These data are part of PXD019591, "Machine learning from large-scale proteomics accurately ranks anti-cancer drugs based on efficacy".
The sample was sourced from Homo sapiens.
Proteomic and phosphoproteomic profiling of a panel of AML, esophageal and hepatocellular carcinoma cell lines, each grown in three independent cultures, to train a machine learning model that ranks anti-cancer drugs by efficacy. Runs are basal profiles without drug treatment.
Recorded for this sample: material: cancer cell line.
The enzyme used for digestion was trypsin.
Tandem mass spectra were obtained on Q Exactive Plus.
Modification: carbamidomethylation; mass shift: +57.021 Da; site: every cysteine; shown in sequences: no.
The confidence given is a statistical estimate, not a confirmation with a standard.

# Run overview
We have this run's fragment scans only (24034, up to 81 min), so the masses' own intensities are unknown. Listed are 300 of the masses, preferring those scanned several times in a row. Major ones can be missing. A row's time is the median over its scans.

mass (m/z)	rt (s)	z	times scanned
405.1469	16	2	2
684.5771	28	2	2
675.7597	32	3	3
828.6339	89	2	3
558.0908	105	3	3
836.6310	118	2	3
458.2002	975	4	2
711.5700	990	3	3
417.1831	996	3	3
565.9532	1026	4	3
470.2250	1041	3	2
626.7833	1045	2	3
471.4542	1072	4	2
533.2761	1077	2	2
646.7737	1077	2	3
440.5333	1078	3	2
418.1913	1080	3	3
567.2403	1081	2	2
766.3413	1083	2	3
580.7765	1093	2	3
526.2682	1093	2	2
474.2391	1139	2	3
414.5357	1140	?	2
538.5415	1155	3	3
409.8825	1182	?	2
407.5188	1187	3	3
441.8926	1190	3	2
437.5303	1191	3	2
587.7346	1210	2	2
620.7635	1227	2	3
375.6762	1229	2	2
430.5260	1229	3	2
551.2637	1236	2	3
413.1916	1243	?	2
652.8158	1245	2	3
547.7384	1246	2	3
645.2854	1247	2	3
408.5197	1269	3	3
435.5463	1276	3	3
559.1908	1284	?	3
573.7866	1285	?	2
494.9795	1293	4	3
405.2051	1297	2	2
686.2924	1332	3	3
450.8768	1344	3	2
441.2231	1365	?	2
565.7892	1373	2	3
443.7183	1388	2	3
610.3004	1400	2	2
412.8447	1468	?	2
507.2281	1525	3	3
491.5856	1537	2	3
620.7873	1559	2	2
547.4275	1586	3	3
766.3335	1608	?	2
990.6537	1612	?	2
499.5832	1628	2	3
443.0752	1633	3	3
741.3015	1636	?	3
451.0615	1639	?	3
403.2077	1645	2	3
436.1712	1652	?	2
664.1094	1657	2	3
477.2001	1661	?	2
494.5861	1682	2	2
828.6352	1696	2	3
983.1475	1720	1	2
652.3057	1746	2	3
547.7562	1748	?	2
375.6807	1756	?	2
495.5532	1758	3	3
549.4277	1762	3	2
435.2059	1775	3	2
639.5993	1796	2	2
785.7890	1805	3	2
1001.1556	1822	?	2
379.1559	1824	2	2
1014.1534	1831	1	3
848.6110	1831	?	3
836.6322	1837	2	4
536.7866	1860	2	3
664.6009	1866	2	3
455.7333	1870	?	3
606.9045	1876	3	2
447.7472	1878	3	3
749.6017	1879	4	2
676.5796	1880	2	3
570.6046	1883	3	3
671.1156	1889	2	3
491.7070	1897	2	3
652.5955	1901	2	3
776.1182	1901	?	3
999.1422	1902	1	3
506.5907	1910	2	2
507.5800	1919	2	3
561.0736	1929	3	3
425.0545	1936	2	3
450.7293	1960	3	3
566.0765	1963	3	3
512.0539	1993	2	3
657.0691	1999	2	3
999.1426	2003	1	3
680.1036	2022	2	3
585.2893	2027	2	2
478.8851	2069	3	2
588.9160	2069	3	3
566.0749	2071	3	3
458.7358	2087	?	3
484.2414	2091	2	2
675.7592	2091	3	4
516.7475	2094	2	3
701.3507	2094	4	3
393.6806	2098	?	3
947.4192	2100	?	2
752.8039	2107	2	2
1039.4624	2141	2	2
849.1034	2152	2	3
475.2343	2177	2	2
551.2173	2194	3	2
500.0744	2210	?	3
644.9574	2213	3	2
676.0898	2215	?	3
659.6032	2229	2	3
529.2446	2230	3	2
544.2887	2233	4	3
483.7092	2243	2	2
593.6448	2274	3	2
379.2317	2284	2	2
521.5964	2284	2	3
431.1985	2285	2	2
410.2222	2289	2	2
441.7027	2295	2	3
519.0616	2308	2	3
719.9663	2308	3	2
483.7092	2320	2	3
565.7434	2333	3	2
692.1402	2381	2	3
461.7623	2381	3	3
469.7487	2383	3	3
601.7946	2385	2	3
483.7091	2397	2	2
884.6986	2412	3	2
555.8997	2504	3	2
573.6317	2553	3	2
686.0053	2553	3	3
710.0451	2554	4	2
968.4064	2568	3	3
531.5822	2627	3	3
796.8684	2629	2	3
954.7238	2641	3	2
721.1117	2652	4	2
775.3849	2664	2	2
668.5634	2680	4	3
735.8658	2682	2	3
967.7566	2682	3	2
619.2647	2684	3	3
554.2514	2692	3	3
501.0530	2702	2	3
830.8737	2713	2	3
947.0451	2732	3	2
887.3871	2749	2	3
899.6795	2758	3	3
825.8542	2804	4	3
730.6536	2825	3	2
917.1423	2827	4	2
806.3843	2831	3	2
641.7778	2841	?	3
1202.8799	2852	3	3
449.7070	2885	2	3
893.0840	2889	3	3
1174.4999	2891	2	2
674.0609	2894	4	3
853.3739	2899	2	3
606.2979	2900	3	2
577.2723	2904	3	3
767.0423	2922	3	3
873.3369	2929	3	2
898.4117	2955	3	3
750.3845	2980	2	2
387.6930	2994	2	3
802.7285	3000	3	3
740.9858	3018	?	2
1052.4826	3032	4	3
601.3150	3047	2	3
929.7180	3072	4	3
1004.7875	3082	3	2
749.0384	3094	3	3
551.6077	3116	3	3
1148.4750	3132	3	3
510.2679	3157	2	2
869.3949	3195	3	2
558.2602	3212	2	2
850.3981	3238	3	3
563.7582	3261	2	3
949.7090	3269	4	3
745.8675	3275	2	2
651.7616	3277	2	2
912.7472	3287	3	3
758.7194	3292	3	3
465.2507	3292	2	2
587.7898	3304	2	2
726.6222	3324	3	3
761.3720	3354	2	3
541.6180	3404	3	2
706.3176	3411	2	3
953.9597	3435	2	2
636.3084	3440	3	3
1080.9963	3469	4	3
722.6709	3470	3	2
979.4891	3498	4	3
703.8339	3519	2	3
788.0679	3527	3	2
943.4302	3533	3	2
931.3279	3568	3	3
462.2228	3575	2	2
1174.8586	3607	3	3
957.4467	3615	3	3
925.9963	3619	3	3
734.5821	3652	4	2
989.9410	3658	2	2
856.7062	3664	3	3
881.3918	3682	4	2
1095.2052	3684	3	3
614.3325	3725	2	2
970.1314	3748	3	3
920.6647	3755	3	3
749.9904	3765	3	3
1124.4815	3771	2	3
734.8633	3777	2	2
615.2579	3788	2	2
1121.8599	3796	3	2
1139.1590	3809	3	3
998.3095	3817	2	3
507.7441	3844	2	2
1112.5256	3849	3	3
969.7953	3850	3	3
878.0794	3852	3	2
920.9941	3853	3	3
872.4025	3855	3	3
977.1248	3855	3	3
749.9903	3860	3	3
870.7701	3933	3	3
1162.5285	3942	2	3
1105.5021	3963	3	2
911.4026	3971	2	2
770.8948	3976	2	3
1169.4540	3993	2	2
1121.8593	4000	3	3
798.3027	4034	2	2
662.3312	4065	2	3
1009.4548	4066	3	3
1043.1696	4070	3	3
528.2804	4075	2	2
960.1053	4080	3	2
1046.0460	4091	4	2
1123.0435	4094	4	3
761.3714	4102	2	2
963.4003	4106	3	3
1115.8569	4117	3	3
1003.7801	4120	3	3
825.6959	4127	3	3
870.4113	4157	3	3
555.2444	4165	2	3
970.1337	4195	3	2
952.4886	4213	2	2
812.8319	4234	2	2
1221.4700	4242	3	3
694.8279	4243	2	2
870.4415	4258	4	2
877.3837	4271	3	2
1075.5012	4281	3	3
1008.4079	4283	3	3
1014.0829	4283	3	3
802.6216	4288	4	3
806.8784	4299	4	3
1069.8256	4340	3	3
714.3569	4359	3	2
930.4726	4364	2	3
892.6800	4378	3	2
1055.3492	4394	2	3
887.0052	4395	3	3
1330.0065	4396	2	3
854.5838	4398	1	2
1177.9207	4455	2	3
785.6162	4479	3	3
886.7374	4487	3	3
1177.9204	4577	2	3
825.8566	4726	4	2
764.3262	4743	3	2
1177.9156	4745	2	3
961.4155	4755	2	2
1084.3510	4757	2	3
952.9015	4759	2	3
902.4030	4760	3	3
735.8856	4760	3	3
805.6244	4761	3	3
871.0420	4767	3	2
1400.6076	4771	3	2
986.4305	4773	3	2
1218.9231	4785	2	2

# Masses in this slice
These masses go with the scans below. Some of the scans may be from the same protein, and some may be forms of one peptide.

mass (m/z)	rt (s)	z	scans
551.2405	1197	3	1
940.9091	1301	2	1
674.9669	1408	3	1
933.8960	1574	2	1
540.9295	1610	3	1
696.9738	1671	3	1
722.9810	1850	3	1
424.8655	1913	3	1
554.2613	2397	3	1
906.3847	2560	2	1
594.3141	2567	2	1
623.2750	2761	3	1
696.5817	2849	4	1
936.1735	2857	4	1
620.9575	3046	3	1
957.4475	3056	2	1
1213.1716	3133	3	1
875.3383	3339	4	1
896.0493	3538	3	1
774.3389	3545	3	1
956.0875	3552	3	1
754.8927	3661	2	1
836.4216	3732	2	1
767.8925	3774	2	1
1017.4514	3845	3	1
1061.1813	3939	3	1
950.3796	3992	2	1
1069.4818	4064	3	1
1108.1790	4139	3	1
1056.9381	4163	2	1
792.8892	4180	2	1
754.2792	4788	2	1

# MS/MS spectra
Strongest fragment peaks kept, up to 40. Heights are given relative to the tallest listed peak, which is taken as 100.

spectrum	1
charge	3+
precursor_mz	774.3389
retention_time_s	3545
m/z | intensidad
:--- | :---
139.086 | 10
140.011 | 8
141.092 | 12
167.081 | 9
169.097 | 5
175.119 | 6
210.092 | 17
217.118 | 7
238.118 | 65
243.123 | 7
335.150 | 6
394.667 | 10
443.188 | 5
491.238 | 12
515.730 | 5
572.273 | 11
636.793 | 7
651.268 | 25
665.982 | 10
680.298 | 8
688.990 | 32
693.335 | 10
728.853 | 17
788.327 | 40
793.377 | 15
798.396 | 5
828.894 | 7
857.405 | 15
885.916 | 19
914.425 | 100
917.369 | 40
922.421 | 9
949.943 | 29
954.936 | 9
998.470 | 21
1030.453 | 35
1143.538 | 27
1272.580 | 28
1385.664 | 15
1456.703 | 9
Assignment: ASS[Phospho]PAGGGAEALELLEHCGVCR (0.70); else AS[Phospho]SPAGGGAEALELLEHCGVCR (0.25)
The peaks do not settle the modification site.
Marked peaks, assuming the first:
175.12 → y1
335.15 → y2
491.24 → y4
651.27 → y5
788.33 → y6
394.67 → y6²⁺
917.37 → y7
1030.45 → y8
515.73 → y8²⁺
1143.54 → y9
572.27 → y9²⁺
1272.58 → y10
636.79 → y10²⁺
1385.66 → y11
693.34 → y11²⁺
1456.70 → y12
728.85 → y12²⁺
793.38 → y13²⁺
828.89 → y14²⁺
857.41 → y15²⁺
885.92 → y16²⁺
914.43 → y17²⁺
949.94 → y18²⁺
998.47 → y19²⁺
665.98 → y19³⁺
169.10 → PA internal

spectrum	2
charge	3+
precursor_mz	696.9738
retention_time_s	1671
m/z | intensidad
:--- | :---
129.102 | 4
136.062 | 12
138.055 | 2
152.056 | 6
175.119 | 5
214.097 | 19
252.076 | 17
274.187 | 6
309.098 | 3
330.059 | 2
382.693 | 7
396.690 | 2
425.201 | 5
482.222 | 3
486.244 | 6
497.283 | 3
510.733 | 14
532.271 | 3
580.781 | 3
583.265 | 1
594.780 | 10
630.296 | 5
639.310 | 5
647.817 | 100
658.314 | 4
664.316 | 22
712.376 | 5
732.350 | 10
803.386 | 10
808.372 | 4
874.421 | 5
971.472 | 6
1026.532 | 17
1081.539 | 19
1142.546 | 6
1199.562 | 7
Assignment: TGSRPS[Phospho]SHGGGGPAAAEEEVR (0.30); else TGSRPSS[Phospho]HGGGGPAAAEEEVR (0.25); else TGS[Phospho]RPSSHGGGGPAAAEEEVR (0.25); else T[Phospho]GSRPSSHGGGGPAAAEEEVR (0.15)
The peaks do not settle the modification site.
Marked peaks, assuming the first:
175.12 → y1
274.19 → y2
532.27 → y4
732.35 → y6
803.39 → y7
874.42 → y8
971.47 → y9
486.24 → y9²⁺
1142.55 → y12
1199.56 → y13
396.69 → b8-H3PO4²⁺
425.20 → b9-H3PO4²⁺
482.22 → b11-H3PO4²⁺
510.73 → b12-H3PO4²⁺
594.78 → b14-H3PO4²⁺
630.30 → b15-H3PO4²⁺
664.32 → prec-H3PO4³⁺

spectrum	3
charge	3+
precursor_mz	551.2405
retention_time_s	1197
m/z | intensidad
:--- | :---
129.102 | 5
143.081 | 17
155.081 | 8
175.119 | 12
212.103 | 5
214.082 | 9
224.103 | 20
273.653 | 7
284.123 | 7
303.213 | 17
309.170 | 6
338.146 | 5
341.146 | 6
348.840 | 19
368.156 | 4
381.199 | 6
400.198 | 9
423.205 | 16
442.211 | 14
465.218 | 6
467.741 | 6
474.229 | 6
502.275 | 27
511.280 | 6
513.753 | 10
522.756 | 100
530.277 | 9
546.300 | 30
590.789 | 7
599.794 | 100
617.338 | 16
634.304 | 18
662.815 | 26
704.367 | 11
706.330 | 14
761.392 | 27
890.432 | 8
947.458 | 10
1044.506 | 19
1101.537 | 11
Assignment: AASGS[Phospho]PGPGEGSAGGEKR (0.99)
Marked peaks:
175.12 → y1
303.21 → y2
546.30 → y5
273.65 → y5²⁺
617.34 → y6
309.17 → y6²⁺
704.37 → y7
761.39 → y8
381.20 → y8²⁺
890.43 → y9
947.46 → y10
474.23 → y10²⁺
1044.51 → y11
522.76 → y11²⁺
1101.54 → y12
599.79 → y13²⁺
143.08 → b2
513.75 → y11-H2O²⁺
590.79 → y13-H2O²⁺
634.30 → y14-H3PO4²⁺
662.82 → y15-H3PO4²⁺
706.33 → y16-H3PO4²⁺
212.10 → b3-H2O
155.08 → PG internal
284.12 → PGE internal
341.15 → GPGE internal

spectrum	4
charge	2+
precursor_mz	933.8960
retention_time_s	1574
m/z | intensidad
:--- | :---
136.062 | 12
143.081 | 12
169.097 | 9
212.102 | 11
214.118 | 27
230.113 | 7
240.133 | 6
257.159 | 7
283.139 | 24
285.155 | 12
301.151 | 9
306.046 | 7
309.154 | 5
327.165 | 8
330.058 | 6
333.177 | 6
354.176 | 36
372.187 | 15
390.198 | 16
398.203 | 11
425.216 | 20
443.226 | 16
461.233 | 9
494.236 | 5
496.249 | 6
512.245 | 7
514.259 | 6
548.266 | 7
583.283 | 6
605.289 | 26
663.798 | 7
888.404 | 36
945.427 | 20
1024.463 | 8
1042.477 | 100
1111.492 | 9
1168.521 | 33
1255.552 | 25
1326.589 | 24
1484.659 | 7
Assignment: AAAASAASGS[Phospho]PGPGEGSAGGEK (0.95)
Marked peaks:
333.18 → y3
390.20 → y4
461.23 → y5
548.27 → y6
605.29 → y7
888.40 → y10
945.43 → y11
1042.48 → y12
143.08 → b2
214.12 → b3
285.16 → b4
372.19 → b5
443.23 → b6
514.26 → b7
1024.46 → y12-H2O
1111.49 → y13-H3PO4
1168.52 → y14-H3PO4
1255.55 → y15-H3PO4
1326.59 → y16-H3PO4
663.80 → y16-H3PO4²⁺
1484.66 → y18-H3PO4
354.18 → b5-H2O
425.22 → b6-H2O
496.25 → b7-H2O
583.28 → b8-H2O
257.16 → a4
212.10 → GPG internal
230.11 → AAS internal
301.15 → AAAS internal
309.15 → PGPG internal

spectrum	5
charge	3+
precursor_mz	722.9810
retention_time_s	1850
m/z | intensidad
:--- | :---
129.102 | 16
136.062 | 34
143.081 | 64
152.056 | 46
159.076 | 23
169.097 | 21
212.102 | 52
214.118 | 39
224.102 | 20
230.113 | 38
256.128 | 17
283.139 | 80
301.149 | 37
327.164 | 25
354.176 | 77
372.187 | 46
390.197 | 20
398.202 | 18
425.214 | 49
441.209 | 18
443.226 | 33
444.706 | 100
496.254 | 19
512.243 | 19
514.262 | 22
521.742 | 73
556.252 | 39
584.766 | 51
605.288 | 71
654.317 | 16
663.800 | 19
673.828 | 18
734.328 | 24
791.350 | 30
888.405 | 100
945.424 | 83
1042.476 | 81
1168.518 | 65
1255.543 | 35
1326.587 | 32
Relative to scan 4, the neutral mass is about 300.14 Da heavier. Recurring here: that scan's b2, b3, y4, y7, y10, y11 and y12.
Assignment: AAASAAAASAASGS[Phospho]PGPGEGSAGGEK (0.95)
Marked peaks:
390.20 → y4
605.29 → y7
734.33 → y8
791.35 → y9
888.41 → y10
444.71 → y10²⁺
945.42 → y11
1042.48 → y12
521.74 → y12²⁺
143.08 → b2
214.12 → b3
301.15 → b4
372.19 → b5
443.23 → b6
514.26 → b7
129.10 → y1-H2O
556.25 → y13-H3PO4²⁺
1168.52 → y14-H3PO4
584.77 → y14-H3PO4²⁺
1255.54 → y15-H3PO4
1326.59 → y16-H3PO4
663.80 → y16-H3PO4²⁺
283.14 → b4-H2O
354.18 → b5-H2O
425.21 → b6-H2O
496.25 → b7-H2O
654.32 → b9-H2O
159.08 → AS internal
212.10 → GPG internal
230.11 → AAS internal

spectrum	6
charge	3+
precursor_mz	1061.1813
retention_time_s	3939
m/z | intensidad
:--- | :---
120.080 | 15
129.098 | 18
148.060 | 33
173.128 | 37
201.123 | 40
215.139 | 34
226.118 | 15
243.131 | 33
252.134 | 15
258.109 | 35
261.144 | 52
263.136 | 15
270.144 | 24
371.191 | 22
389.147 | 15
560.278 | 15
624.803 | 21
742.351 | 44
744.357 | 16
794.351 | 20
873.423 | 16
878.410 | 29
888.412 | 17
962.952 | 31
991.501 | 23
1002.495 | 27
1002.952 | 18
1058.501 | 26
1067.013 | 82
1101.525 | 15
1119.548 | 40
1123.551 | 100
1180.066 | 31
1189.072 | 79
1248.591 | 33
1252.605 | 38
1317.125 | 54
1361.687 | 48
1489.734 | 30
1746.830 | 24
Assignment: LEQNQQHLQELQQEKEELMQELSSLE (0.99)
Marked peaks:
148.06 → y1
261.14 → y2
243.13 → b2
371.19 → b3
878.41 → b7
991.50 → b8
1119.55 → b9
560.28 → b9²⁺
1248.59 → b10
624.80 → b10²⁺
1361.69 → b11
1489.73 → b12
1746.83 → b14
1002.50 → b16²⁺
1067.01 → b17²⁺
1123.55 → b18²⁺
1189.07 → b19²⁺
1058.50 → b17-NH3²⁺
1180.07 → b19-H2O²⁺
215.14 → a2
173.13 → LS-CO internal
201.12 → LS internal
258.11 → EQ internal
389.15 → MQE internal

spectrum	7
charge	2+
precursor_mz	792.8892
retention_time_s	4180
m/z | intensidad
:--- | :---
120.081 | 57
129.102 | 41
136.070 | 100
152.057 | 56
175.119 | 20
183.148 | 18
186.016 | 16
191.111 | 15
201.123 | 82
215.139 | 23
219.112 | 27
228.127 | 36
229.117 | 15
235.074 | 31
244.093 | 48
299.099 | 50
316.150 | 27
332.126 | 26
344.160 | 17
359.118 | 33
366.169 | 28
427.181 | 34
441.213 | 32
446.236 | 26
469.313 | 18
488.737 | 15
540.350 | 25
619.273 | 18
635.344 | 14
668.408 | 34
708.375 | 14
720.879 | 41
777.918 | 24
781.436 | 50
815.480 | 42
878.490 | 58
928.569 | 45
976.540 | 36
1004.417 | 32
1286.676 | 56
Assignment: KLNLAQFLNEDLS[Phospho] (0.99)
Marked peaks:
186.02 → y1
299.10 → y2
469.31 → b4
540.35 → b5
668.41 → b6
815.48 → b7
928.57 → b8
1286.68 → b11
201.12 → y2-H3PO4
316.15 → y3-H3PO4
359.12 → NED internal
120.08 → Imm-F

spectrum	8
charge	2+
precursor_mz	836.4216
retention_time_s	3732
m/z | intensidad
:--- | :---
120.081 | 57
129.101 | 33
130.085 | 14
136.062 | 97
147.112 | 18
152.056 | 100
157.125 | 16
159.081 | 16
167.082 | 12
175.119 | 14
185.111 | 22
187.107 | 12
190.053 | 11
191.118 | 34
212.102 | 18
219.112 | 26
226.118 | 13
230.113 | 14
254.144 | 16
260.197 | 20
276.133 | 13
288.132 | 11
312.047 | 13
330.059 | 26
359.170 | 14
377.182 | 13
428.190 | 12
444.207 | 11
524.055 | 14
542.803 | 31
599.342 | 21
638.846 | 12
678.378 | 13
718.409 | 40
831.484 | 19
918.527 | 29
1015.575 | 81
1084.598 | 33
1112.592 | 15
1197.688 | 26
Assignment: AFGTLS[Phospho]PSLGNSSILK (0.99)
Marked peaks:
147.11 → y1
260.20 → y2
718.41 → y7
831.48 → y8
918.53 → y9
1015.58 → y10
219.11 → b2
276.13 → b3
377.18 → b4
129.10 → y1-H2O
130.09 → y1-NH3
1084.60 → y11-H3PO4
542.80 → y11-H3PO4²⁺
1197.69 → y12-H3PO4
599.34 → y12-H3PO4²⁺
678.38 → y14-H3PO4²⁺
359.17 → b4-H2O
191.12 → a2
120.08 → Imm-F

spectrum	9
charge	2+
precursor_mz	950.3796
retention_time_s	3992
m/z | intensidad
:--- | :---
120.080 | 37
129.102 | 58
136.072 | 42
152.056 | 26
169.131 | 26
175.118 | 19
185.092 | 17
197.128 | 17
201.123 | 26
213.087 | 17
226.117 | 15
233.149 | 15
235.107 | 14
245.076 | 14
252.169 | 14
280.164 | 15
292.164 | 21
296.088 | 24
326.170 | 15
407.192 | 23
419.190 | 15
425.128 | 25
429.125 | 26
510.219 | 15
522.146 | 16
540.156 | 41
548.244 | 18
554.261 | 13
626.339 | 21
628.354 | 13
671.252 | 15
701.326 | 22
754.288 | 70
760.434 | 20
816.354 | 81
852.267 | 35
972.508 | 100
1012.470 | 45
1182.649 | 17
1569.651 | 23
Assignment: YKDFFDPVES[Phospho]DEDIT (0.99)
Marked peaks:
233.15 → y2
292.16 → b2
407.19 → b3
554.26 → b4
701.33 → b5
816.35 → b6
1012.47 → b8
326.17 → PVE internal
120.08 → Imm-F

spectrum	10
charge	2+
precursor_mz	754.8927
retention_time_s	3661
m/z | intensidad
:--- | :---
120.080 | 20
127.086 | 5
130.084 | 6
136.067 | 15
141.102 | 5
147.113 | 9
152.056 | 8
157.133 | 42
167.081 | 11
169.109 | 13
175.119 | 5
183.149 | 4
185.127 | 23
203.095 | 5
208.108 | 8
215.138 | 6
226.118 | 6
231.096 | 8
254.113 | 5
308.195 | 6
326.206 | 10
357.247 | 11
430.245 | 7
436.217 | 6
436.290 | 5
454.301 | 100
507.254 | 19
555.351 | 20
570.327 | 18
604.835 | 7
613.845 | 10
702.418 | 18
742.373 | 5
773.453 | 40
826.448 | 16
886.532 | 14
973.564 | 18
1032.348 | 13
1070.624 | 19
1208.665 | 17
Assignment: ALSS[Phospho]PSLAFTPPIK (0.95)
Marked peaks:
147.11 → y1
357.25 → y3
454.30 → y4
555.35 → y5
702.42 → y6
773.45 → y7
886.53 → y8
973.56 → y9
1070.62 → y10
185.13 → b2
130.08 → y1-NH3
436.29 → y4-H2O
570.33 → y11-H3PO4²⁺
613.85 → y12-H3PO4²⁺
157.13 → a2
308.20 → PPI internal
120.08 → Imm-F

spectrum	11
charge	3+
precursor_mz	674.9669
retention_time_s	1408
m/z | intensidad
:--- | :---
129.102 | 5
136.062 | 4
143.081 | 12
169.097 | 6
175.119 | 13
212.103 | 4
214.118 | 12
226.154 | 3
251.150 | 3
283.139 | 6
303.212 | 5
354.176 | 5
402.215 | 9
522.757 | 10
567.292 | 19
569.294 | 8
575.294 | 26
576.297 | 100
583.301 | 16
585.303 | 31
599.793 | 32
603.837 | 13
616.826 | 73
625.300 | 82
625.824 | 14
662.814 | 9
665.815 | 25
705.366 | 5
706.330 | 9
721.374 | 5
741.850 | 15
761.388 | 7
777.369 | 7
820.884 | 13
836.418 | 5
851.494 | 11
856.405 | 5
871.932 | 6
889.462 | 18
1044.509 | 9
Against scan 4, this peptide measures about 156.10 Da heavier. The peaks in common include scan 4's b2 and b3. Moved by the same mass: that scan's y7 to 761.39 (y8 here), y10 to 1044.51 (y11 here).
Assignment: AAAASAASGS[Phospho]PGPGEGSAGGEKR (0.95)
Marked peaks:
175.12 → y1
303.21 → y2
761.39 → y8
1044.51 → y11
522.76 → y11²⁺
599.79 → y13²⁺
143.08 → b2
214.12 → b3
662.81 → y15-H3PO4²⁺
706.33 → y16-H3PO4²⁺
741.85 → y17-H3PO4²⁺
777.37 → y18-H3PO4²⁺
820.88 → y19-H3PO4²⁺
856.41 → y20-H3PO4²⁺
354.18 → b5-H2O
212.10 → GPG internal

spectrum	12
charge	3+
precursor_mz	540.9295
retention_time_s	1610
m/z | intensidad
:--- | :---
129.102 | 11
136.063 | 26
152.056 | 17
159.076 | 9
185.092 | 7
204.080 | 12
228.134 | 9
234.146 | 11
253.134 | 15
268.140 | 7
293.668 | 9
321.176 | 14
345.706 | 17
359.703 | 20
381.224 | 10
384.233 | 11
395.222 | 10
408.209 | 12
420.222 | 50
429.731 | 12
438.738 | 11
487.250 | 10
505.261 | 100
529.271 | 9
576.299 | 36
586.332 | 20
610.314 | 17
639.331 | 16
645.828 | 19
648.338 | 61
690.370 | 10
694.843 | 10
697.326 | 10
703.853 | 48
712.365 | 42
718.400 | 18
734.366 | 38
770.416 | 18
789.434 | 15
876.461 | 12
Assignment: VQRPPS[Phospho]AASAAPSSSK (0.99)
Marked peaks:
234.15 → y2
321.18 → y3
408.21 → y4
505.26 → y5
253.13 → y5²⁺
576.30 → y6
734.37 → y8
697.33 → y14²⁺
228.13 → b2
384.23 → b3
129.10 → y1-H2O
487.25 → y5-H2O
648.34 → y14-H3PO4²⁺
712.37 → y15-H3PO4²⁺
718.40 → b7-H3PO4
359.70 → b7-H3PO4²⁺
789.43 → b8-H3PO4
395.22 → b8-H3PO4²⁺
876.46 → b9-H3PO4
438.74 → b9-H3PO4²⁺
159.08 → AS internal
185.09 → PS internal

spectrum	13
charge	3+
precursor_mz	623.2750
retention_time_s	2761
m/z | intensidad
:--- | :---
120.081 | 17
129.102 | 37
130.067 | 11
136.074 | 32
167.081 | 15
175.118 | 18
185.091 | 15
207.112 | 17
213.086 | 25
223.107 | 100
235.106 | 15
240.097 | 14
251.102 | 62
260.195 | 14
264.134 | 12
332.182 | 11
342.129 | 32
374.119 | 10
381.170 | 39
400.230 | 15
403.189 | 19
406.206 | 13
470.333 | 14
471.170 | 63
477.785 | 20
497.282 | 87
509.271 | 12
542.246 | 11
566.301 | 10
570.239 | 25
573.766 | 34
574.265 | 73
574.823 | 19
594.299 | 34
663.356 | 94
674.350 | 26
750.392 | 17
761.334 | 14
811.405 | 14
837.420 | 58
Assignment: SYIPDEEVSSPS[Phospho]PPQR (0.99)
Marked peaks:
175.12 → y1
400.23 → y3
497.28 → y4
761.33 → y6
381.17 → y6²⁺
251.10 → b2
566.30 → y5-H3PO4
663.36 → y6-H3PO4
332.18 → y6-H3PO4²⁺
750.39 → y7-H3PO4
837.42 → y8-H3PO4
223.11 → a2
167.08 → SP-H2O internal
185.09 → SP internal
213.09 → PD internal
342.13 → PDE internal
374.12 → DEE internal
471.17 → PDEE internal
570.24 → PDEEV internal
136.07 → Imm-Y

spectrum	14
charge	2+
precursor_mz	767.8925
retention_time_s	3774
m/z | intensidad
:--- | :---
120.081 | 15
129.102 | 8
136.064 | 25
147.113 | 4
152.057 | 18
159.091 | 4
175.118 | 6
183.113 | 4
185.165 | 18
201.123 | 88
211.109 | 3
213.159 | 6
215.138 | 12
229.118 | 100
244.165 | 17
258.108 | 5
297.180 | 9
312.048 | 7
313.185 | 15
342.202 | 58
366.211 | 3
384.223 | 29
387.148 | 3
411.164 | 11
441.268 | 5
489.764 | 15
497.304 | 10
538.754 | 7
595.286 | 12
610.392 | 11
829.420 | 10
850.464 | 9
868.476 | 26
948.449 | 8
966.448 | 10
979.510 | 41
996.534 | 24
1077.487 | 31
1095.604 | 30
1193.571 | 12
Assignment: DILVQEELLAS[Phospho]PK (0.99)
Marked peaks:
147.11 → y1
244.17 → y2
411.16 → y3
595.29 → y5
966.45 → y8
1193.57 → y10
229.12 → b2
342.20 → b3
441.27 → b4
129.10 → y1-H2O
313.19 → y3-H3PO4
384.22 → y4-H3PO4
497.30 → y5-H3PO4
610.39 → y6-H3PO4
868.48 → y8-H3PO4
948.45 → y8-H2O
996.53 → y9-H3PO4
1077.49 → y9-NH3
538.75 → y9-H2O²⁺
1095.60 → y10-H3PO4
211.11 → b2-H2O
201.12 → a2
185.17 → LV-CO internal
213.16 → LV internal
258.11 → QE internal
387.15 → QEE internal

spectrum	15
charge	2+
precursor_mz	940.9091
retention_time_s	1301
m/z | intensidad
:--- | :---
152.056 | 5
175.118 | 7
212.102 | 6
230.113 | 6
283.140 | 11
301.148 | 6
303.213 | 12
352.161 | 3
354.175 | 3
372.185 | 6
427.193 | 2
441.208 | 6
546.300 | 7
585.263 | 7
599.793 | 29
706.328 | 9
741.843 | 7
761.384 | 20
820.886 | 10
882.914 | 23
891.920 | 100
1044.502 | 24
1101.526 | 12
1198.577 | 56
Compared with scan 11, the neutral mass is about 142.08 Da lighter. Shared peaks include that scan's y1, y2, y8, y11 and y13²⁺.
Assignment: AASAASGS[Phospho]PGPGEGSAGGEKR (0.75); else AASAAS[Phospho]GSPGPGEGSAGGEKR (0.20)
The peaks do not settle the modification site.
Marked peaks, assuming the first:
175.12 → y1
303.21 → y2
546.30 → y5
761.38 → y8
1044.50 → y11
1101.53 → y12
1198.58 → y13
599.79 → y13²⁺
230.11 → b3
301.15 → b4
372.19 → b5
706.33 → y16-H3PO4²⁺
741.84 → y17-H3PO4²⁺
820.89 → y19-H3PO4²⁺
212.10 → b3-H2O
283.14 → b4-H2O
354.18 → b5-H2O
441.21 → b6-H2O
585.26 → b8-H3PO4
891.92 → prec-H3PO4²⁺

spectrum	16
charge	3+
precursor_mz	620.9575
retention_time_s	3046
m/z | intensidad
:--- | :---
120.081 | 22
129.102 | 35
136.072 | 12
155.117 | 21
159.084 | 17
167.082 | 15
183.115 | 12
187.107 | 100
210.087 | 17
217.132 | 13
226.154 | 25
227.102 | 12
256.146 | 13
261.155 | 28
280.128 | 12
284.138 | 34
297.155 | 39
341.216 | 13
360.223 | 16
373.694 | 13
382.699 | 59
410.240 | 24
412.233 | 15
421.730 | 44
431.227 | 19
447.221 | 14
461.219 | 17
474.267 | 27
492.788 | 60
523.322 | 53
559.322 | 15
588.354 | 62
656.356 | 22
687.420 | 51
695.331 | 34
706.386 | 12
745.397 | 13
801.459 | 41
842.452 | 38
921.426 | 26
Assignment: KPSPSES[Phospho]PEPWKPFPA (0.60); else KPS[Phospho]PSESPEPWKPFPA (0.25); else KPSPS[Phospho]ESPEPWKPFPA (0.15)
The peaks do not settle the modification site.
Marked peaks, assuming the first:
187.11 → y2
431.23 → y4
559.32 → y5
745.40 → y6
842.45 → y7
421.73 → y7²⁺
226.15 → b2
410.24 → b4
695.33 → b7-H3PO4
921.43 → b9-H3PO4
461.22 → b9-H3PO4²⁺
412.23 → PWK internal
656.36 → PWKPF internal
120.08 → Imm-F

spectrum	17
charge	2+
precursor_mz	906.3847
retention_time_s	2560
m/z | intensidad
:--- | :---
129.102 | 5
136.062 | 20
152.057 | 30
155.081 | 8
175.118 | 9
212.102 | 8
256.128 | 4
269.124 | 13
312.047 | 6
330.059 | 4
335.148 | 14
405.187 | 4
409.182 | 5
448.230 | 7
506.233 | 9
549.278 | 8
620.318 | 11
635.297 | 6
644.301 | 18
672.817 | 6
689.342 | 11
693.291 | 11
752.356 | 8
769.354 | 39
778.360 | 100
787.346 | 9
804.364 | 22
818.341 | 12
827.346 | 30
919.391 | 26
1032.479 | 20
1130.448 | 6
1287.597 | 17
Assignment: SAPGGGPGTLDDS[Phospho]ATICR (0.99)
Marked peaks:
175.12 → y1
335.15 → y2
448.23 → y3
549.28 → y4
620.32 → y5
1130.45 → y9
693.29 → y12²⁺
827.35 → y16²⁺
256.13 → b3
689.34 → y6-H3PO4
804.36 → y7-H3PO4
919.39 → y8-H3PO4
1032.48 → y9-H3PO4
1287.60 → y12-H3PO4
644.30 → y12-H3PO4²⁺
672.82 → y13-H3PO4²⁺
778.36 → y16-H3PO4²⁺
818.34 → y16-H2O²⁺
409.18 → b6-H2O
506.23 → b7-H2O
155.08 → PG internal
212.10 → PGG internal
269.12 → PGGG internal

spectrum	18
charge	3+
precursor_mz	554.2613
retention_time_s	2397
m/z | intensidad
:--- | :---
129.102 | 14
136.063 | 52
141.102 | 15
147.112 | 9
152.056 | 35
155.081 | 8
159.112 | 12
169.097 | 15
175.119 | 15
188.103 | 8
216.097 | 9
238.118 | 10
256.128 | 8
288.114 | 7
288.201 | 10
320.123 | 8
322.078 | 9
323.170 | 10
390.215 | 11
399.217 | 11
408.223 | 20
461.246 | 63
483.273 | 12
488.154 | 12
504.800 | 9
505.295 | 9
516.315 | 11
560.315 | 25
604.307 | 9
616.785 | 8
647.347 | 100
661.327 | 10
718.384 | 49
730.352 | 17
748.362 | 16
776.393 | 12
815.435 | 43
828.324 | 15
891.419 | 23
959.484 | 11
Assignment: GPS[Phospho]PSPVGSPASVAQSR (0.75); else GPSPS[Phospho]PVGSPASVAQSR (0.20)
The peaks do not settle the modification site.
Marked peaks, assuming the first:
175.12 → y1
461.25 → y4
560.32 → y5
647.35 → y6
718.38 → y7
815.44 → y8
408.22 → y8²⁺
959.48 → y10
155.08 → b2
322.08 → b3
399.22 → y8-H2O²⁺
488.15 → b5-H2O
604.31 → b7-H3PO4
661.33 → b8-H3PO4
748.36 → b9-H3PO4
828.32 → b9-H2O
141.10 → PA-CO internal
169.10 → PA internal
188.10 → QS-CO internal
216.10 → QS internal
238.12 → SPA-H2O internal
256.13 → SPA internal

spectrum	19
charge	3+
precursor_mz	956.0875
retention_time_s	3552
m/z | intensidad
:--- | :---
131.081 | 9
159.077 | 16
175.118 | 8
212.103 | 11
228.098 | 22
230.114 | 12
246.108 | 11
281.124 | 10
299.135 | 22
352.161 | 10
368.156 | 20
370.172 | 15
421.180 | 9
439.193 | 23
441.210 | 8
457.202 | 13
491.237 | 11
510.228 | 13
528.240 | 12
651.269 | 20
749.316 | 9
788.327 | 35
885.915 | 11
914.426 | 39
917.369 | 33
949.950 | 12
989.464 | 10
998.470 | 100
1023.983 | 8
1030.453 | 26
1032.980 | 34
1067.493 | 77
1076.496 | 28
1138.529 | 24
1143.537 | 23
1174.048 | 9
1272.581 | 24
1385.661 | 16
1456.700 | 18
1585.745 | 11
Assignment: SASASAAASS[Phospho]PAGGGAEALELLEHCGVCR (0.95)
Marked peaks:
175.12 → y1
491.24 → y4
651.27 → y5
788.33 → y6
917.37 → y7
1030.45 → y8
1143.54 → y9
1272.58 → y10
1385.66 → y11
1456.70 → y12
1585.75 → y13
885.92 → y16²⁺
914.43 → y17²⁺
949.95 → y18²⁺
998.47 → y19²⁺
159.08 → b2
246.11 → b3
989.46 → y19-H2O²⁺
1032.98 → y20-H3PO4²⁺
1076.50 → y21-H3PO4²⁺
228.10 → b3-H2O
299.14 → b4-H2O
457.20 → b6-H2O
528.24 → b7-H2O
131.08 → a2
212.10 → ASA-H2O internal
230.11 → ASA internal

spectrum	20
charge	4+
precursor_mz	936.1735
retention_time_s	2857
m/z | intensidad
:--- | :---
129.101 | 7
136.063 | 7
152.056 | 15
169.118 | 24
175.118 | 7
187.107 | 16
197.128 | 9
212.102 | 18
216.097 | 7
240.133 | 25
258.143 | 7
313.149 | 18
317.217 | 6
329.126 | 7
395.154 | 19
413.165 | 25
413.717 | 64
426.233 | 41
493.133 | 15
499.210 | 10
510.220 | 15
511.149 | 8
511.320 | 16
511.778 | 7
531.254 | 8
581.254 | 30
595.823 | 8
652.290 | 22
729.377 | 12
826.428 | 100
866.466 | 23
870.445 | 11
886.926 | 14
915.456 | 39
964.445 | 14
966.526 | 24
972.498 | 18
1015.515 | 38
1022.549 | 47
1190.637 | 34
Assignment: not identified

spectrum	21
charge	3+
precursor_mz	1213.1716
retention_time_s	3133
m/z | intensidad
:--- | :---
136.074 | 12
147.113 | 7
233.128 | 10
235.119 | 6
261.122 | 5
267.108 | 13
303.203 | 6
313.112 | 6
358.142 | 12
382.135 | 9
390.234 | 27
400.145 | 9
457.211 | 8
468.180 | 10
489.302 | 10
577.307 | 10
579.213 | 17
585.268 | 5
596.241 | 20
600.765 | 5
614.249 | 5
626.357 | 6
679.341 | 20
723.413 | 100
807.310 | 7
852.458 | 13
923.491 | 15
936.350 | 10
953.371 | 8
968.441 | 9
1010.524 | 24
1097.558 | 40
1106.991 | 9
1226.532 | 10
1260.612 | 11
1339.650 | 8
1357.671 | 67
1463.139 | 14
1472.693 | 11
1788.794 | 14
Assignment: QGSGSS[Phospho]QPMEVQEGYGFGSGDDPYSSAEPHVSGVK (0.85); else QGSGS[Phospho]SQPMEVQEGYGFGSGDDPYSSAEPHVSGVK (0.05)
The peaks do not settle the modification site.
Marked peaks, assuming the first:
147.11 → y1
303.20 → y3
390.23 → y4
489.30 → y5
626.36 → y6
723.41 → y7
852.46 → y8
923.49 → y9
1010.52 → y10
1097.56 → y11
1260.61 → y12
1357.67 → y13
679.34 → y13²⁺
1472.69 → y14
1788.79 → y18
968.44 → y19²⁺
1106.99 → y22²⁺
1339.65 → y13-H2O
1226.53 → y24-H2O²⁺
313.11 → b4-NH3
400.15 → b5-NH3
614.25 → b7-H3PO4
233.13 → PY-CO internal
235.12 → PH internal
261.12 → PY internal
358.14 → PME internal
457.21 → PMEV internal
577.31 → PHVSGV internal
585.27 → PMEVQ internal
136.07 → Imm-Y

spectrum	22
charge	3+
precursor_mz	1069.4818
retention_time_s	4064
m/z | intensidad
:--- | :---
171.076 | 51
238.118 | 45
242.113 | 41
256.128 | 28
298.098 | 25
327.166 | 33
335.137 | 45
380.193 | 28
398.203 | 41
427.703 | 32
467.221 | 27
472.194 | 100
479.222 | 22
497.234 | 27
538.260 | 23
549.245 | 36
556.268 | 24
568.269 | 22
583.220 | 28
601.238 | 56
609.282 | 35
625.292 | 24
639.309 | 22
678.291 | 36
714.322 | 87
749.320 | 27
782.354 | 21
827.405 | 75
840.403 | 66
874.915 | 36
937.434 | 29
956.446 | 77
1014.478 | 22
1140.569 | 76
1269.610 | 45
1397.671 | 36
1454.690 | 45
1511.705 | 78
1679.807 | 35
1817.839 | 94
Assignment: S[Phospho]TAPSAAASASASAAASSPAGGGAEALELLEHCGV (0.40); else ST[Phospho]APSAAASASASAAASSPAGGGAEALELLEHCGV (0.25); else STAPSAAASASASAAASS[Phospho]PAGGGAEALELLEHCGV (0.10); else STAPS[Phospho]AAASASASAAASSPAGGGAEALELLEHCGV (0.05)
The peaks do not settle the modification site.
Marked peaks, assuming the first:
335.14 → y3
472.19 → y4
601.24 → y5
714.32 → y6
827.41 → y7
956.45 → y8
1140.57 → y10
1269.61 → y11
1397.67 → y13
1454.69 → y14
1511.71 → y15
1679.81 → y17
840.40 → y17²⁺
874.92 → y18-H2O²⁺
171.08 → b2-H3PO4
242.11 → b3-H3PO4
497.23 → b6-H3PO4
568.27 → b7-H3PO4
639.31 → b8-H3PO4
238.12 → APS-H2O internal
256.13 → APS internal
298.10 → HC internal
327.17 → APSA internal
380.19 → LEH internal
398.20 → PSAAA internal

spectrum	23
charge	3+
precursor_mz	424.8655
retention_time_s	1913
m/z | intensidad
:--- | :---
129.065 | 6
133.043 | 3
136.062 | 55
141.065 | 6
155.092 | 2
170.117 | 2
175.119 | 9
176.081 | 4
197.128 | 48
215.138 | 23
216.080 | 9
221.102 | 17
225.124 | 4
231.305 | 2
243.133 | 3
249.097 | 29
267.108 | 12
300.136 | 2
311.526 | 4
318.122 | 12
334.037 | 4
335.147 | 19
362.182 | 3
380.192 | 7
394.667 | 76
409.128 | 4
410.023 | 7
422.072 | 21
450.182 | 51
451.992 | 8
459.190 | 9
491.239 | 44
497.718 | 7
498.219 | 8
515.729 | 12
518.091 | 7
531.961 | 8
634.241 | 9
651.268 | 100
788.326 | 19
Relative to scan 19, the neutral mass is about 1593.67 Da lighter. The peaks in common include that scan's y1, y4, y5 and y6.
Assignment: ELLEHCGVCR (0.99)
Marked peaks:
175.12 → y1
335.15 → y2
491.24 → y4
651.27 → y5
788.33 → y6
394.67 → y6²⁺
459.19 → y7²⁺
515.73 → y8²⁺
243.13 → b2
318.12 → y2-NH3
634.24 → y5-NH3
450.18 → y7-H2O²⁺
225.12 → b2-H2O
215.14 → a2
249.10 → EH-H2O internal
267.11 → EH internal
362.18 → LEH-H2O internal
380.19 → LEH internal
133.04 → Imm-C(cam)

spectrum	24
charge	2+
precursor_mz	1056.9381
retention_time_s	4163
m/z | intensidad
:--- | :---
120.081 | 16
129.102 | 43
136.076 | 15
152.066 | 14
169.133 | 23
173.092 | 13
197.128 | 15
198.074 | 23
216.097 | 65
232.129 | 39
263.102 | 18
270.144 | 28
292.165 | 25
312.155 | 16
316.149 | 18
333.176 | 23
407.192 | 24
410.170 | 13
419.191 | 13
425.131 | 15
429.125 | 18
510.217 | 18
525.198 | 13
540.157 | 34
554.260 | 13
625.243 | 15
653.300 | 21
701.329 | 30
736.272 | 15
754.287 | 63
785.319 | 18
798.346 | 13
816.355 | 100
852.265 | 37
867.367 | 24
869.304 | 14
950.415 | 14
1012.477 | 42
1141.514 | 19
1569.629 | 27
Against scan 9, the neutral mass is about 213.12 Da heavier. The peaks in common include that scan's b2, b3, b4, b5, b6 and b8.
Assignment: YKDFFDPVES[Phospho]DEDITNV (0.99)
Marked peaks:
232.13 → y2
333.18 → y3
292.17 → b2
407.19 → b3
554.26 → b4
701.33 → b5
816.36 → b6
1012.48 → b8
1141.51 → b9
316.15 → y3-NH3
798.35 → b6-H2O
1569.63 → b13-H3PO4
785.32 → b13-H3PO4²⁺
169.13 → PV-CO internal
197.13 → PV internal
216.10 → TN internal
263.10 → DF internal
312.16 → DPV internal
410.17 → DFF internal
525.20 → DFFD internal
120.08 → Imm-F
136.08 → Imm-Y

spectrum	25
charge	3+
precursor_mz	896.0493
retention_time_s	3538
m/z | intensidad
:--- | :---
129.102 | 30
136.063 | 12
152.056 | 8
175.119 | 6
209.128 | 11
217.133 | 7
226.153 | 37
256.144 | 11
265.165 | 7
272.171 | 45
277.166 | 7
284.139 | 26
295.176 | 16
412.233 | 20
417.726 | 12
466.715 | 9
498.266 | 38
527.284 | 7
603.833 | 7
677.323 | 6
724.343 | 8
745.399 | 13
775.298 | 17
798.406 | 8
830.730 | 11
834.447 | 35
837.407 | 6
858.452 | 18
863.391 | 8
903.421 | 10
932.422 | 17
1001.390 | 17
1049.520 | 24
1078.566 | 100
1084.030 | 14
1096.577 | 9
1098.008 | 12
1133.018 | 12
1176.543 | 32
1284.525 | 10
Assignment: KPS[Phospho]PSES[Phospho]PEPWKPFPAVS[Phospho]PEPR (0.70); else KPS[Phospho]PS[Phospho]ESPEPWKPFPAVS[Phospho]PEPR (0.15)
The peaks do not settle the modification site.
Marked peaks, assuming the first:
175.12 → y1
272.17 → y2
498.27 → y4
932.42 → y8
466.72 → y8²⁺
1176.54 → y10
226.15 → b2
834.45 → y8-H3PO4
417.73 → y8-H3PO4²⁺
1078.57 → y10-H3PO4
603.83 → y11-H3PO4²⁺
745.40 → y13-H3PO4²⁺
858.45 → y15-H3PO4²⁺
209.13 → b2-NH3
295.18 → b3-H3PO4
775.30 → b7-H3PO4
1001.39 → b9-H3PO4
1284.53 → b11-H3PO4
863.39 → prec-H3PO4³⁺
256.14 → PW-CO internal
284.14 → PW internal
412.23 → PWK internal

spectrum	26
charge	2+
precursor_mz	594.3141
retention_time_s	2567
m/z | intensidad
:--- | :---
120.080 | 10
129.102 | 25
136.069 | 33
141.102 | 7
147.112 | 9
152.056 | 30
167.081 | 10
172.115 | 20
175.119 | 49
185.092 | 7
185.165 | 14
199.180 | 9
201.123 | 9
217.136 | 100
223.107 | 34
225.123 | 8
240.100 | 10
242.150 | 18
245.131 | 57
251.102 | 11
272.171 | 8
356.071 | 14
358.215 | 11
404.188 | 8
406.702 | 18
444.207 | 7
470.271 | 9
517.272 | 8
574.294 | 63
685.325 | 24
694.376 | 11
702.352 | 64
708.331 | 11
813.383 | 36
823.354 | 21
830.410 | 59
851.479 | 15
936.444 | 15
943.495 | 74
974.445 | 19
Assignment: MLLQQGLNDR (0.99)
Marked peaks:
175.12 → y1
404.19 → y3
517.27 → y4
574.29 → y5
702.35 → y6
830.41 → y7
943.50 → y8
245.13 → b2
358.22 → b3
685.33 → y6-NH3
813.38 → y7-NH3
406.70 → y7-H2O²⁺
217.14 → a2
242.15 → LQ internal

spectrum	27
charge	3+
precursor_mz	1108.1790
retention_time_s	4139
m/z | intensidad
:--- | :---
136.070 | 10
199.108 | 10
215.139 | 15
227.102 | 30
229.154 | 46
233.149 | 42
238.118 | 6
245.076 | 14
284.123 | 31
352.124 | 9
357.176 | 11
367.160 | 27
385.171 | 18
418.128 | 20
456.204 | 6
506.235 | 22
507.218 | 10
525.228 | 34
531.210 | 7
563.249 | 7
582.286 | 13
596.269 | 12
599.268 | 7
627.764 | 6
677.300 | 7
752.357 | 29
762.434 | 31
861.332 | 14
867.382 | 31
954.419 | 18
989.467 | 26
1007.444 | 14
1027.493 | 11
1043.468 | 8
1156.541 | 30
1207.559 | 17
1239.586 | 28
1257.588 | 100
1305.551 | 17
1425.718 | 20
Assignment: LAS[Phospho]PSGSTSSGLEVVAPEGTSAPGGGPGTLDDSATI (0.45); else LASPSGS[Phospho]TSSGLEVVAPEGTSAPGGGPGTLDDSATI (0.05); else LASPS[Phospho]GSTSSGLEVVAPEGTSAPGGGPGTLDDSATI (0.05)
The peaks do not settle the modification site.
Marked peaks, assuming the first:
233.15 → y2
989.47 → y10
1257.59 → y14
352.12 → b3
215.14 → y2-H2O
1239.59 → y14-H2O
582.29 → b7-H3PO4
1027.49 → b12-H3PO4
1156.54 → b13-H3PO4
1425.72 → b16-H3PO4
284.12 → PEG internal
357.18 → TSAP internal
385.17 → PEGT internal
599.27 → PGTLDD internal

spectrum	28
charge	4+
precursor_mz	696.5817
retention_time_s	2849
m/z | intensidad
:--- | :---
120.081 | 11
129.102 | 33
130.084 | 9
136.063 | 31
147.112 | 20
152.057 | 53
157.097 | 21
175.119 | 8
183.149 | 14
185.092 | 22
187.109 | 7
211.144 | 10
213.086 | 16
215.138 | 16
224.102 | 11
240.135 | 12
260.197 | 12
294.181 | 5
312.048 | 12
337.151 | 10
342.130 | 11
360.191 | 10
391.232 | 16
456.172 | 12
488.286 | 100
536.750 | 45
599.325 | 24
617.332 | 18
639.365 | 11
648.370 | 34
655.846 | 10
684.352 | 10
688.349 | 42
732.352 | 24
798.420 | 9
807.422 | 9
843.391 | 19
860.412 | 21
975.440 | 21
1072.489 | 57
Assignment: SPTS[Phospho]PSHLTHFKPLTPDQDEPPFK (0.55); else SPTSPS[Phospho]HLTHFKPLTPDQDEPPFK (0.10); else SPT[Phospho]SPSHLTHFKPLTPDQDEPPFK (0.05); else SPTSPSHLT[Phospho]HFKPLTPDQDEPPFK (0.05)
The peaks do not settle the modification site.
Marked peaks, assuming the first:
147.11 → y1
294.18 → y2
391.23 → y3
488.29 → y4
617.33 → y5
732.35 → y6
860.41 → y7
975.44 → y8
1072.49 → y9
536.75 → y9²⁺
185.09 → b2
129.10 → y1-H2O
130.08 → y1-NH3
843.39 → y7-NH3
807.42 → b15-H3PO4²⁺
157.10 → a2
183.15 → PL-CO internal
211.14 → PL internal
213.09 → PD internal
215.14 → LT internal
342.13 → DEP internal
456.17 → PDQD internal
120.08 → Imm-F

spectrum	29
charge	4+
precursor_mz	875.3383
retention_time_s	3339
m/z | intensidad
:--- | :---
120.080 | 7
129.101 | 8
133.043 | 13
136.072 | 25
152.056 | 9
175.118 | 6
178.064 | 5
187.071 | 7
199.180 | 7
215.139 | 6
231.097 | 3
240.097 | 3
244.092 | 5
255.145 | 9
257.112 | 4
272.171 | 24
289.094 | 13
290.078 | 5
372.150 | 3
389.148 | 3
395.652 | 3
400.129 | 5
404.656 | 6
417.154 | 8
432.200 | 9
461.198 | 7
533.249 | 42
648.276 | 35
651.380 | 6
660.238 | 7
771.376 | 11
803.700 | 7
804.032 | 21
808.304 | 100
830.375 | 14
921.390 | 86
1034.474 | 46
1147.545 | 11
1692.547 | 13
Assignment: DGYET[Phospho]DHQDYCEVCQQGGEIILCDTCPR (0.40); else DGY[Phospho]ETDHQDYCEVCQQGGEIILCDTCPR (0.25); else DGYETDHQDY[Phospho]CEVCQQGGEIILCDTCPR (0.25)
The peaks do not settle the modification site.
Marked peaks, assuming the first:
175.12 → y1
272.17 → y2
432.20 → y3
533.25 → y4
648.28 → y5
808.30 → y6
404.66 → y6²⁺
921.39 → y7
461.20 → y7²⁺
1034.47 → y8
1692.55 → b13
255.15 → y2-NH3
395.65 → y6-H2O²⁺
187.07 → GE internal
244.09 → QD internal
289.09 → CQ internal
290.08 → CE internal
372.15 → QGGE internal
389.15 → CEV internal
417.15 → CQQ internal
133.04 → Imm-C(cam)

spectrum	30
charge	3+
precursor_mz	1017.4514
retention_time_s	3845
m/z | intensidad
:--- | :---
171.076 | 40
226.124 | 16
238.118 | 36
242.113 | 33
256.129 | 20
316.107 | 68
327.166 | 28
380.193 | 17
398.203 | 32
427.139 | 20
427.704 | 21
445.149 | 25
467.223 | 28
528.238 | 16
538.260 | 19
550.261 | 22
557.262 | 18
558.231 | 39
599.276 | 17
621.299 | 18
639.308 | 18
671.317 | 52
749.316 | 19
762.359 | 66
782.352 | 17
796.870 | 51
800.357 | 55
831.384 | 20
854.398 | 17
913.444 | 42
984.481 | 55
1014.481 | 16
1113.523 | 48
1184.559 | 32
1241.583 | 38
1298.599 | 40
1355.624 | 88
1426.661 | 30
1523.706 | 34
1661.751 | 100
Assignment: S[Phospho]TAPSAAASASASAAASSPAGGGAEALELLEHC (0.30); else STAPS[Phospho]AAASASASAAASSPAGGGAEALELLEHC (0.20); else ST[Phospho]APSAAASASASAAASSPAGGGAEALELLEHC (0.15); else STAPSAAASASASAAASS[Phospho]PAGGGAEALELLEHC (0.15)
The peaks do not settle the modification site.
Marked peaks, assuming the first:
316.11 → y2
445.15 → y3
558.23 → y4
671.32 → y5
800.36 → y6
913.44 → y7
984.48 → y8
1113.52 → y9
557.26 → y9²⁺
1184.56 → y10
1241.58 → y11
621.30 → y11²⁺
1298.60 → y12
1355.62 → y13
1426.66 → y14
1523.71 → y15
762.36 → y15²⁺
427.14 → y3-H2O
782.35 → y6-H2O
796.87 → y16-H2O²⁺
171.08 → b2-H3PO4
242.11 → b3-H3PO4
639.31 → b8-H3PO4
238.12 → APS-H2O internal
256.13 → APS internal
327.17 → APSA internal
380.19 → LEH internal
398.20 → PSAAA internal

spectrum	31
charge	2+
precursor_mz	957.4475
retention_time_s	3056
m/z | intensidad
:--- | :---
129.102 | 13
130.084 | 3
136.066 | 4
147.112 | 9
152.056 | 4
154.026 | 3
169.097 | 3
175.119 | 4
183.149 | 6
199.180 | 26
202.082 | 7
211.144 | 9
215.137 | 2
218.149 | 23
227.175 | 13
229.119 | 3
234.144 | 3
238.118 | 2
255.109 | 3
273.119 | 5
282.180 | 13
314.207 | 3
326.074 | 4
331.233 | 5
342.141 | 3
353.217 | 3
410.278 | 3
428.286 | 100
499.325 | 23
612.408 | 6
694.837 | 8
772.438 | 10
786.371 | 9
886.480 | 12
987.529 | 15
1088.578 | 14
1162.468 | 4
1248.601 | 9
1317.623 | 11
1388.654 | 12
Assignment: IISNAS[Phospho]CTTNCLAPLAK (0.99)
Marked peaks:
147.11 → y1
218.15 → y2
331.23 → y3
428.29 → y4
499.33 → y5
612.41 → y6
772.44 → y7
886.48 → y8
987.53 → y9
1088.58 → y10
1248.60 → y11
227.18 → b2
314.21 → b3
129.10 → y1-H2O
130.08 → y1-NH3
410.28 → y4-H2O
1317.62 → y12-H3PO4
694.84 → y13-H3PO4²⁺
199.18 → a2
169.10 → AP internal
183.15 → PL-CO internal
202.08 → SN internal
211.14 → PL internal
255.11 → SNA-H2O internal
273.12 → SNA internal
282.18 → LAP internal
353.22 → APLA internal

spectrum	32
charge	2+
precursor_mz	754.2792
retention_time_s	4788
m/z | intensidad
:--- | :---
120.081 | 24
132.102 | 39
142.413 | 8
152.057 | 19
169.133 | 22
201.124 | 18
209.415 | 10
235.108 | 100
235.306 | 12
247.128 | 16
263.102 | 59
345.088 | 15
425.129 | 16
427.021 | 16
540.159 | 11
Assignment: DFFDPVES[Phospho]DEDI (0.60)
Marked peaks:
132.10 → y1
247.13 → y2
263.10 → b2
235.11 → a2
120.08 → Imm-F

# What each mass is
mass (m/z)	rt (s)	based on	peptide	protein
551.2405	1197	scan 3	AASGS[Phospho]PGPGEGSAGGEKR	TRIM28
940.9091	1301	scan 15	AASAASGS[Phospho]PGPGEGSAGGEKR (site uncertain)	TRIM28
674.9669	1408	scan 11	AAAASAASGS[Phospho]PGPGEGSAGGEKR	TRIM28
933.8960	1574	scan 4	AAAASAASGS[Phospho]PGPGEGSAGGEK	TRIM28
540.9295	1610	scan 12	VQRPPS[Phospho]AASAAPSSSK	NUP188
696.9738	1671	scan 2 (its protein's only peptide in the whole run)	TGSRPS[Phospho]SHGGGGPAAAEEEVR (site uncertain)	DGAT1 (rests on one peptide)
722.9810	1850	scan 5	AAASAAAASAASGS[Phospho]PGPGEGSAGGEK	TRIM28
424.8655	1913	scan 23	ELLEHCGVCR	TRIM28
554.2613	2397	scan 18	GPS[Phospho]PSPVGSPASVAQSR (site uncertain)	ARID1A
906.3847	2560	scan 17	SAPGGGPGTLDDS[Phospho]ATICR	TRIM28
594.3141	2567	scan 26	MLLQQGLNDR	NCAPG
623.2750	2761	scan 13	SYIPDEEVSSPS[Phospho]PPQR	IGF2BP2
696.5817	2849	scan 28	SPTS[Phospho]PSHLTHFKPLTPDQDEPPFK (uncertain)	PIKFYVE, if the peptide is right
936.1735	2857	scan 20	no label	-
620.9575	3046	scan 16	KPSPSES[Phospho]PEPWKPFPA (site uncertain)	CHAMP1
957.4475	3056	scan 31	IISNAS[Phospho]CTTNCLAPLAK	GAPDH
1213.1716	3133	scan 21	QGSGSS[Phospho]QPMEVQEGYGFGSGDDPYSSAEPHVSGVK (site uncertain)	TRIM28
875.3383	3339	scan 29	DGYET[Phospho]DHQDYCEVCQQGGEIILCDTCPR (site uncertain)	CHD4 (or a close relative)
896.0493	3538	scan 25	KPS[Phospho]PSES[Phospho]PEPWKPFPAVS[Phospho]PEPR (site uncertain)	CHAMP1
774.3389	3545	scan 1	ASS[Phospho]PAGGGAEALELLEHCGVCR (site uncertain)	TRIM28
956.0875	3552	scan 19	SASASAAASS[Phospho]PAGGGAEALELLEHCGVCR	TRIM28
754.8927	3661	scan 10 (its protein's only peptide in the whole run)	ALSS[Phospho]PSLAFTPPIK	NUP35 (rests on one peptide)
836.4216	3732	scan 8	AFGTLS[Phospho]PSLGNSSILK	NUP153
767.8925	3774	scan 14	DILVQEELLAS[Phospho]PK	CHAMP1
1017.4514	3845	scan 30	S[Phospho]TAPSAAASASASAAASSPAGGGAEALELLEHC (only a guess)	TRIM28, if the peptide is right
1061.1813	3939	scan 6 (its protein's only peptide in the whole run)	LEQNQQHLQELQQEKEELMQELSSLE	BRCC3 (rests on one peptide)
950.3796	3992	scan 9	YKDFFDPVES[Phospho]DEDIT	MPHOSPH10
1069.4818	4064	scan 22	S[Phospho]TAPSAAASASASAAASSPAGGGAEALELLEHCGV (site uncertain)	TRIM28
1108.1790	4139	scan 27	LAS[Phospho]PSGSTSSGLEVVAPEGTSAPGGGPGTLDDSATI (only a guess)	TRIM28, if the peptide is right
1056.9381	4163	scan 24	YKDFFDPVES[Phospho]DEDITNV	MPHOSPH10
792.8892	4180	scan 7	KLNLAQFLNEDLS[Phospho]	NCAPG
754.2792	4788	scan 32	DFFDPVES[Phospho]DEDI (uncertain)	MPHOSPH10, if the peptide is right

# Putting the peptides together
- Scans 1, 3, 4, 5, 11, 15, 17, 19, 21, 22 and 23: 11 peptides of Transcription intermediary factor 1-beta (TRIM28, Q13263). These scans cover residues 6-69, 435-469 and 612-629 of its 835 residues. Scans 27 and 30 may belong here too.
- Scans 7 and 26: 2 peptides of Condensin complex subunit 3 (NCAPG, Q9BPX3). These scans cover residues 248-257 and 1003-1015 of its 1015 residues.
- Scans 9 and 24: 2 peptides of U3 small nucleolar ribonucleoprotein protein MPP10 (MPHOSPH10, O00566). These scans cover residues 266-282 of its 681 residues. Scan 32 may belong here too.
- Scans 14, 16 and 25: 3 peptides of Chromosome alignment-maintaining phosphoprotein 1 (CHAMP1, Q96JM3). These scans cover residues 280-301 and 593-605 of its 812 residues.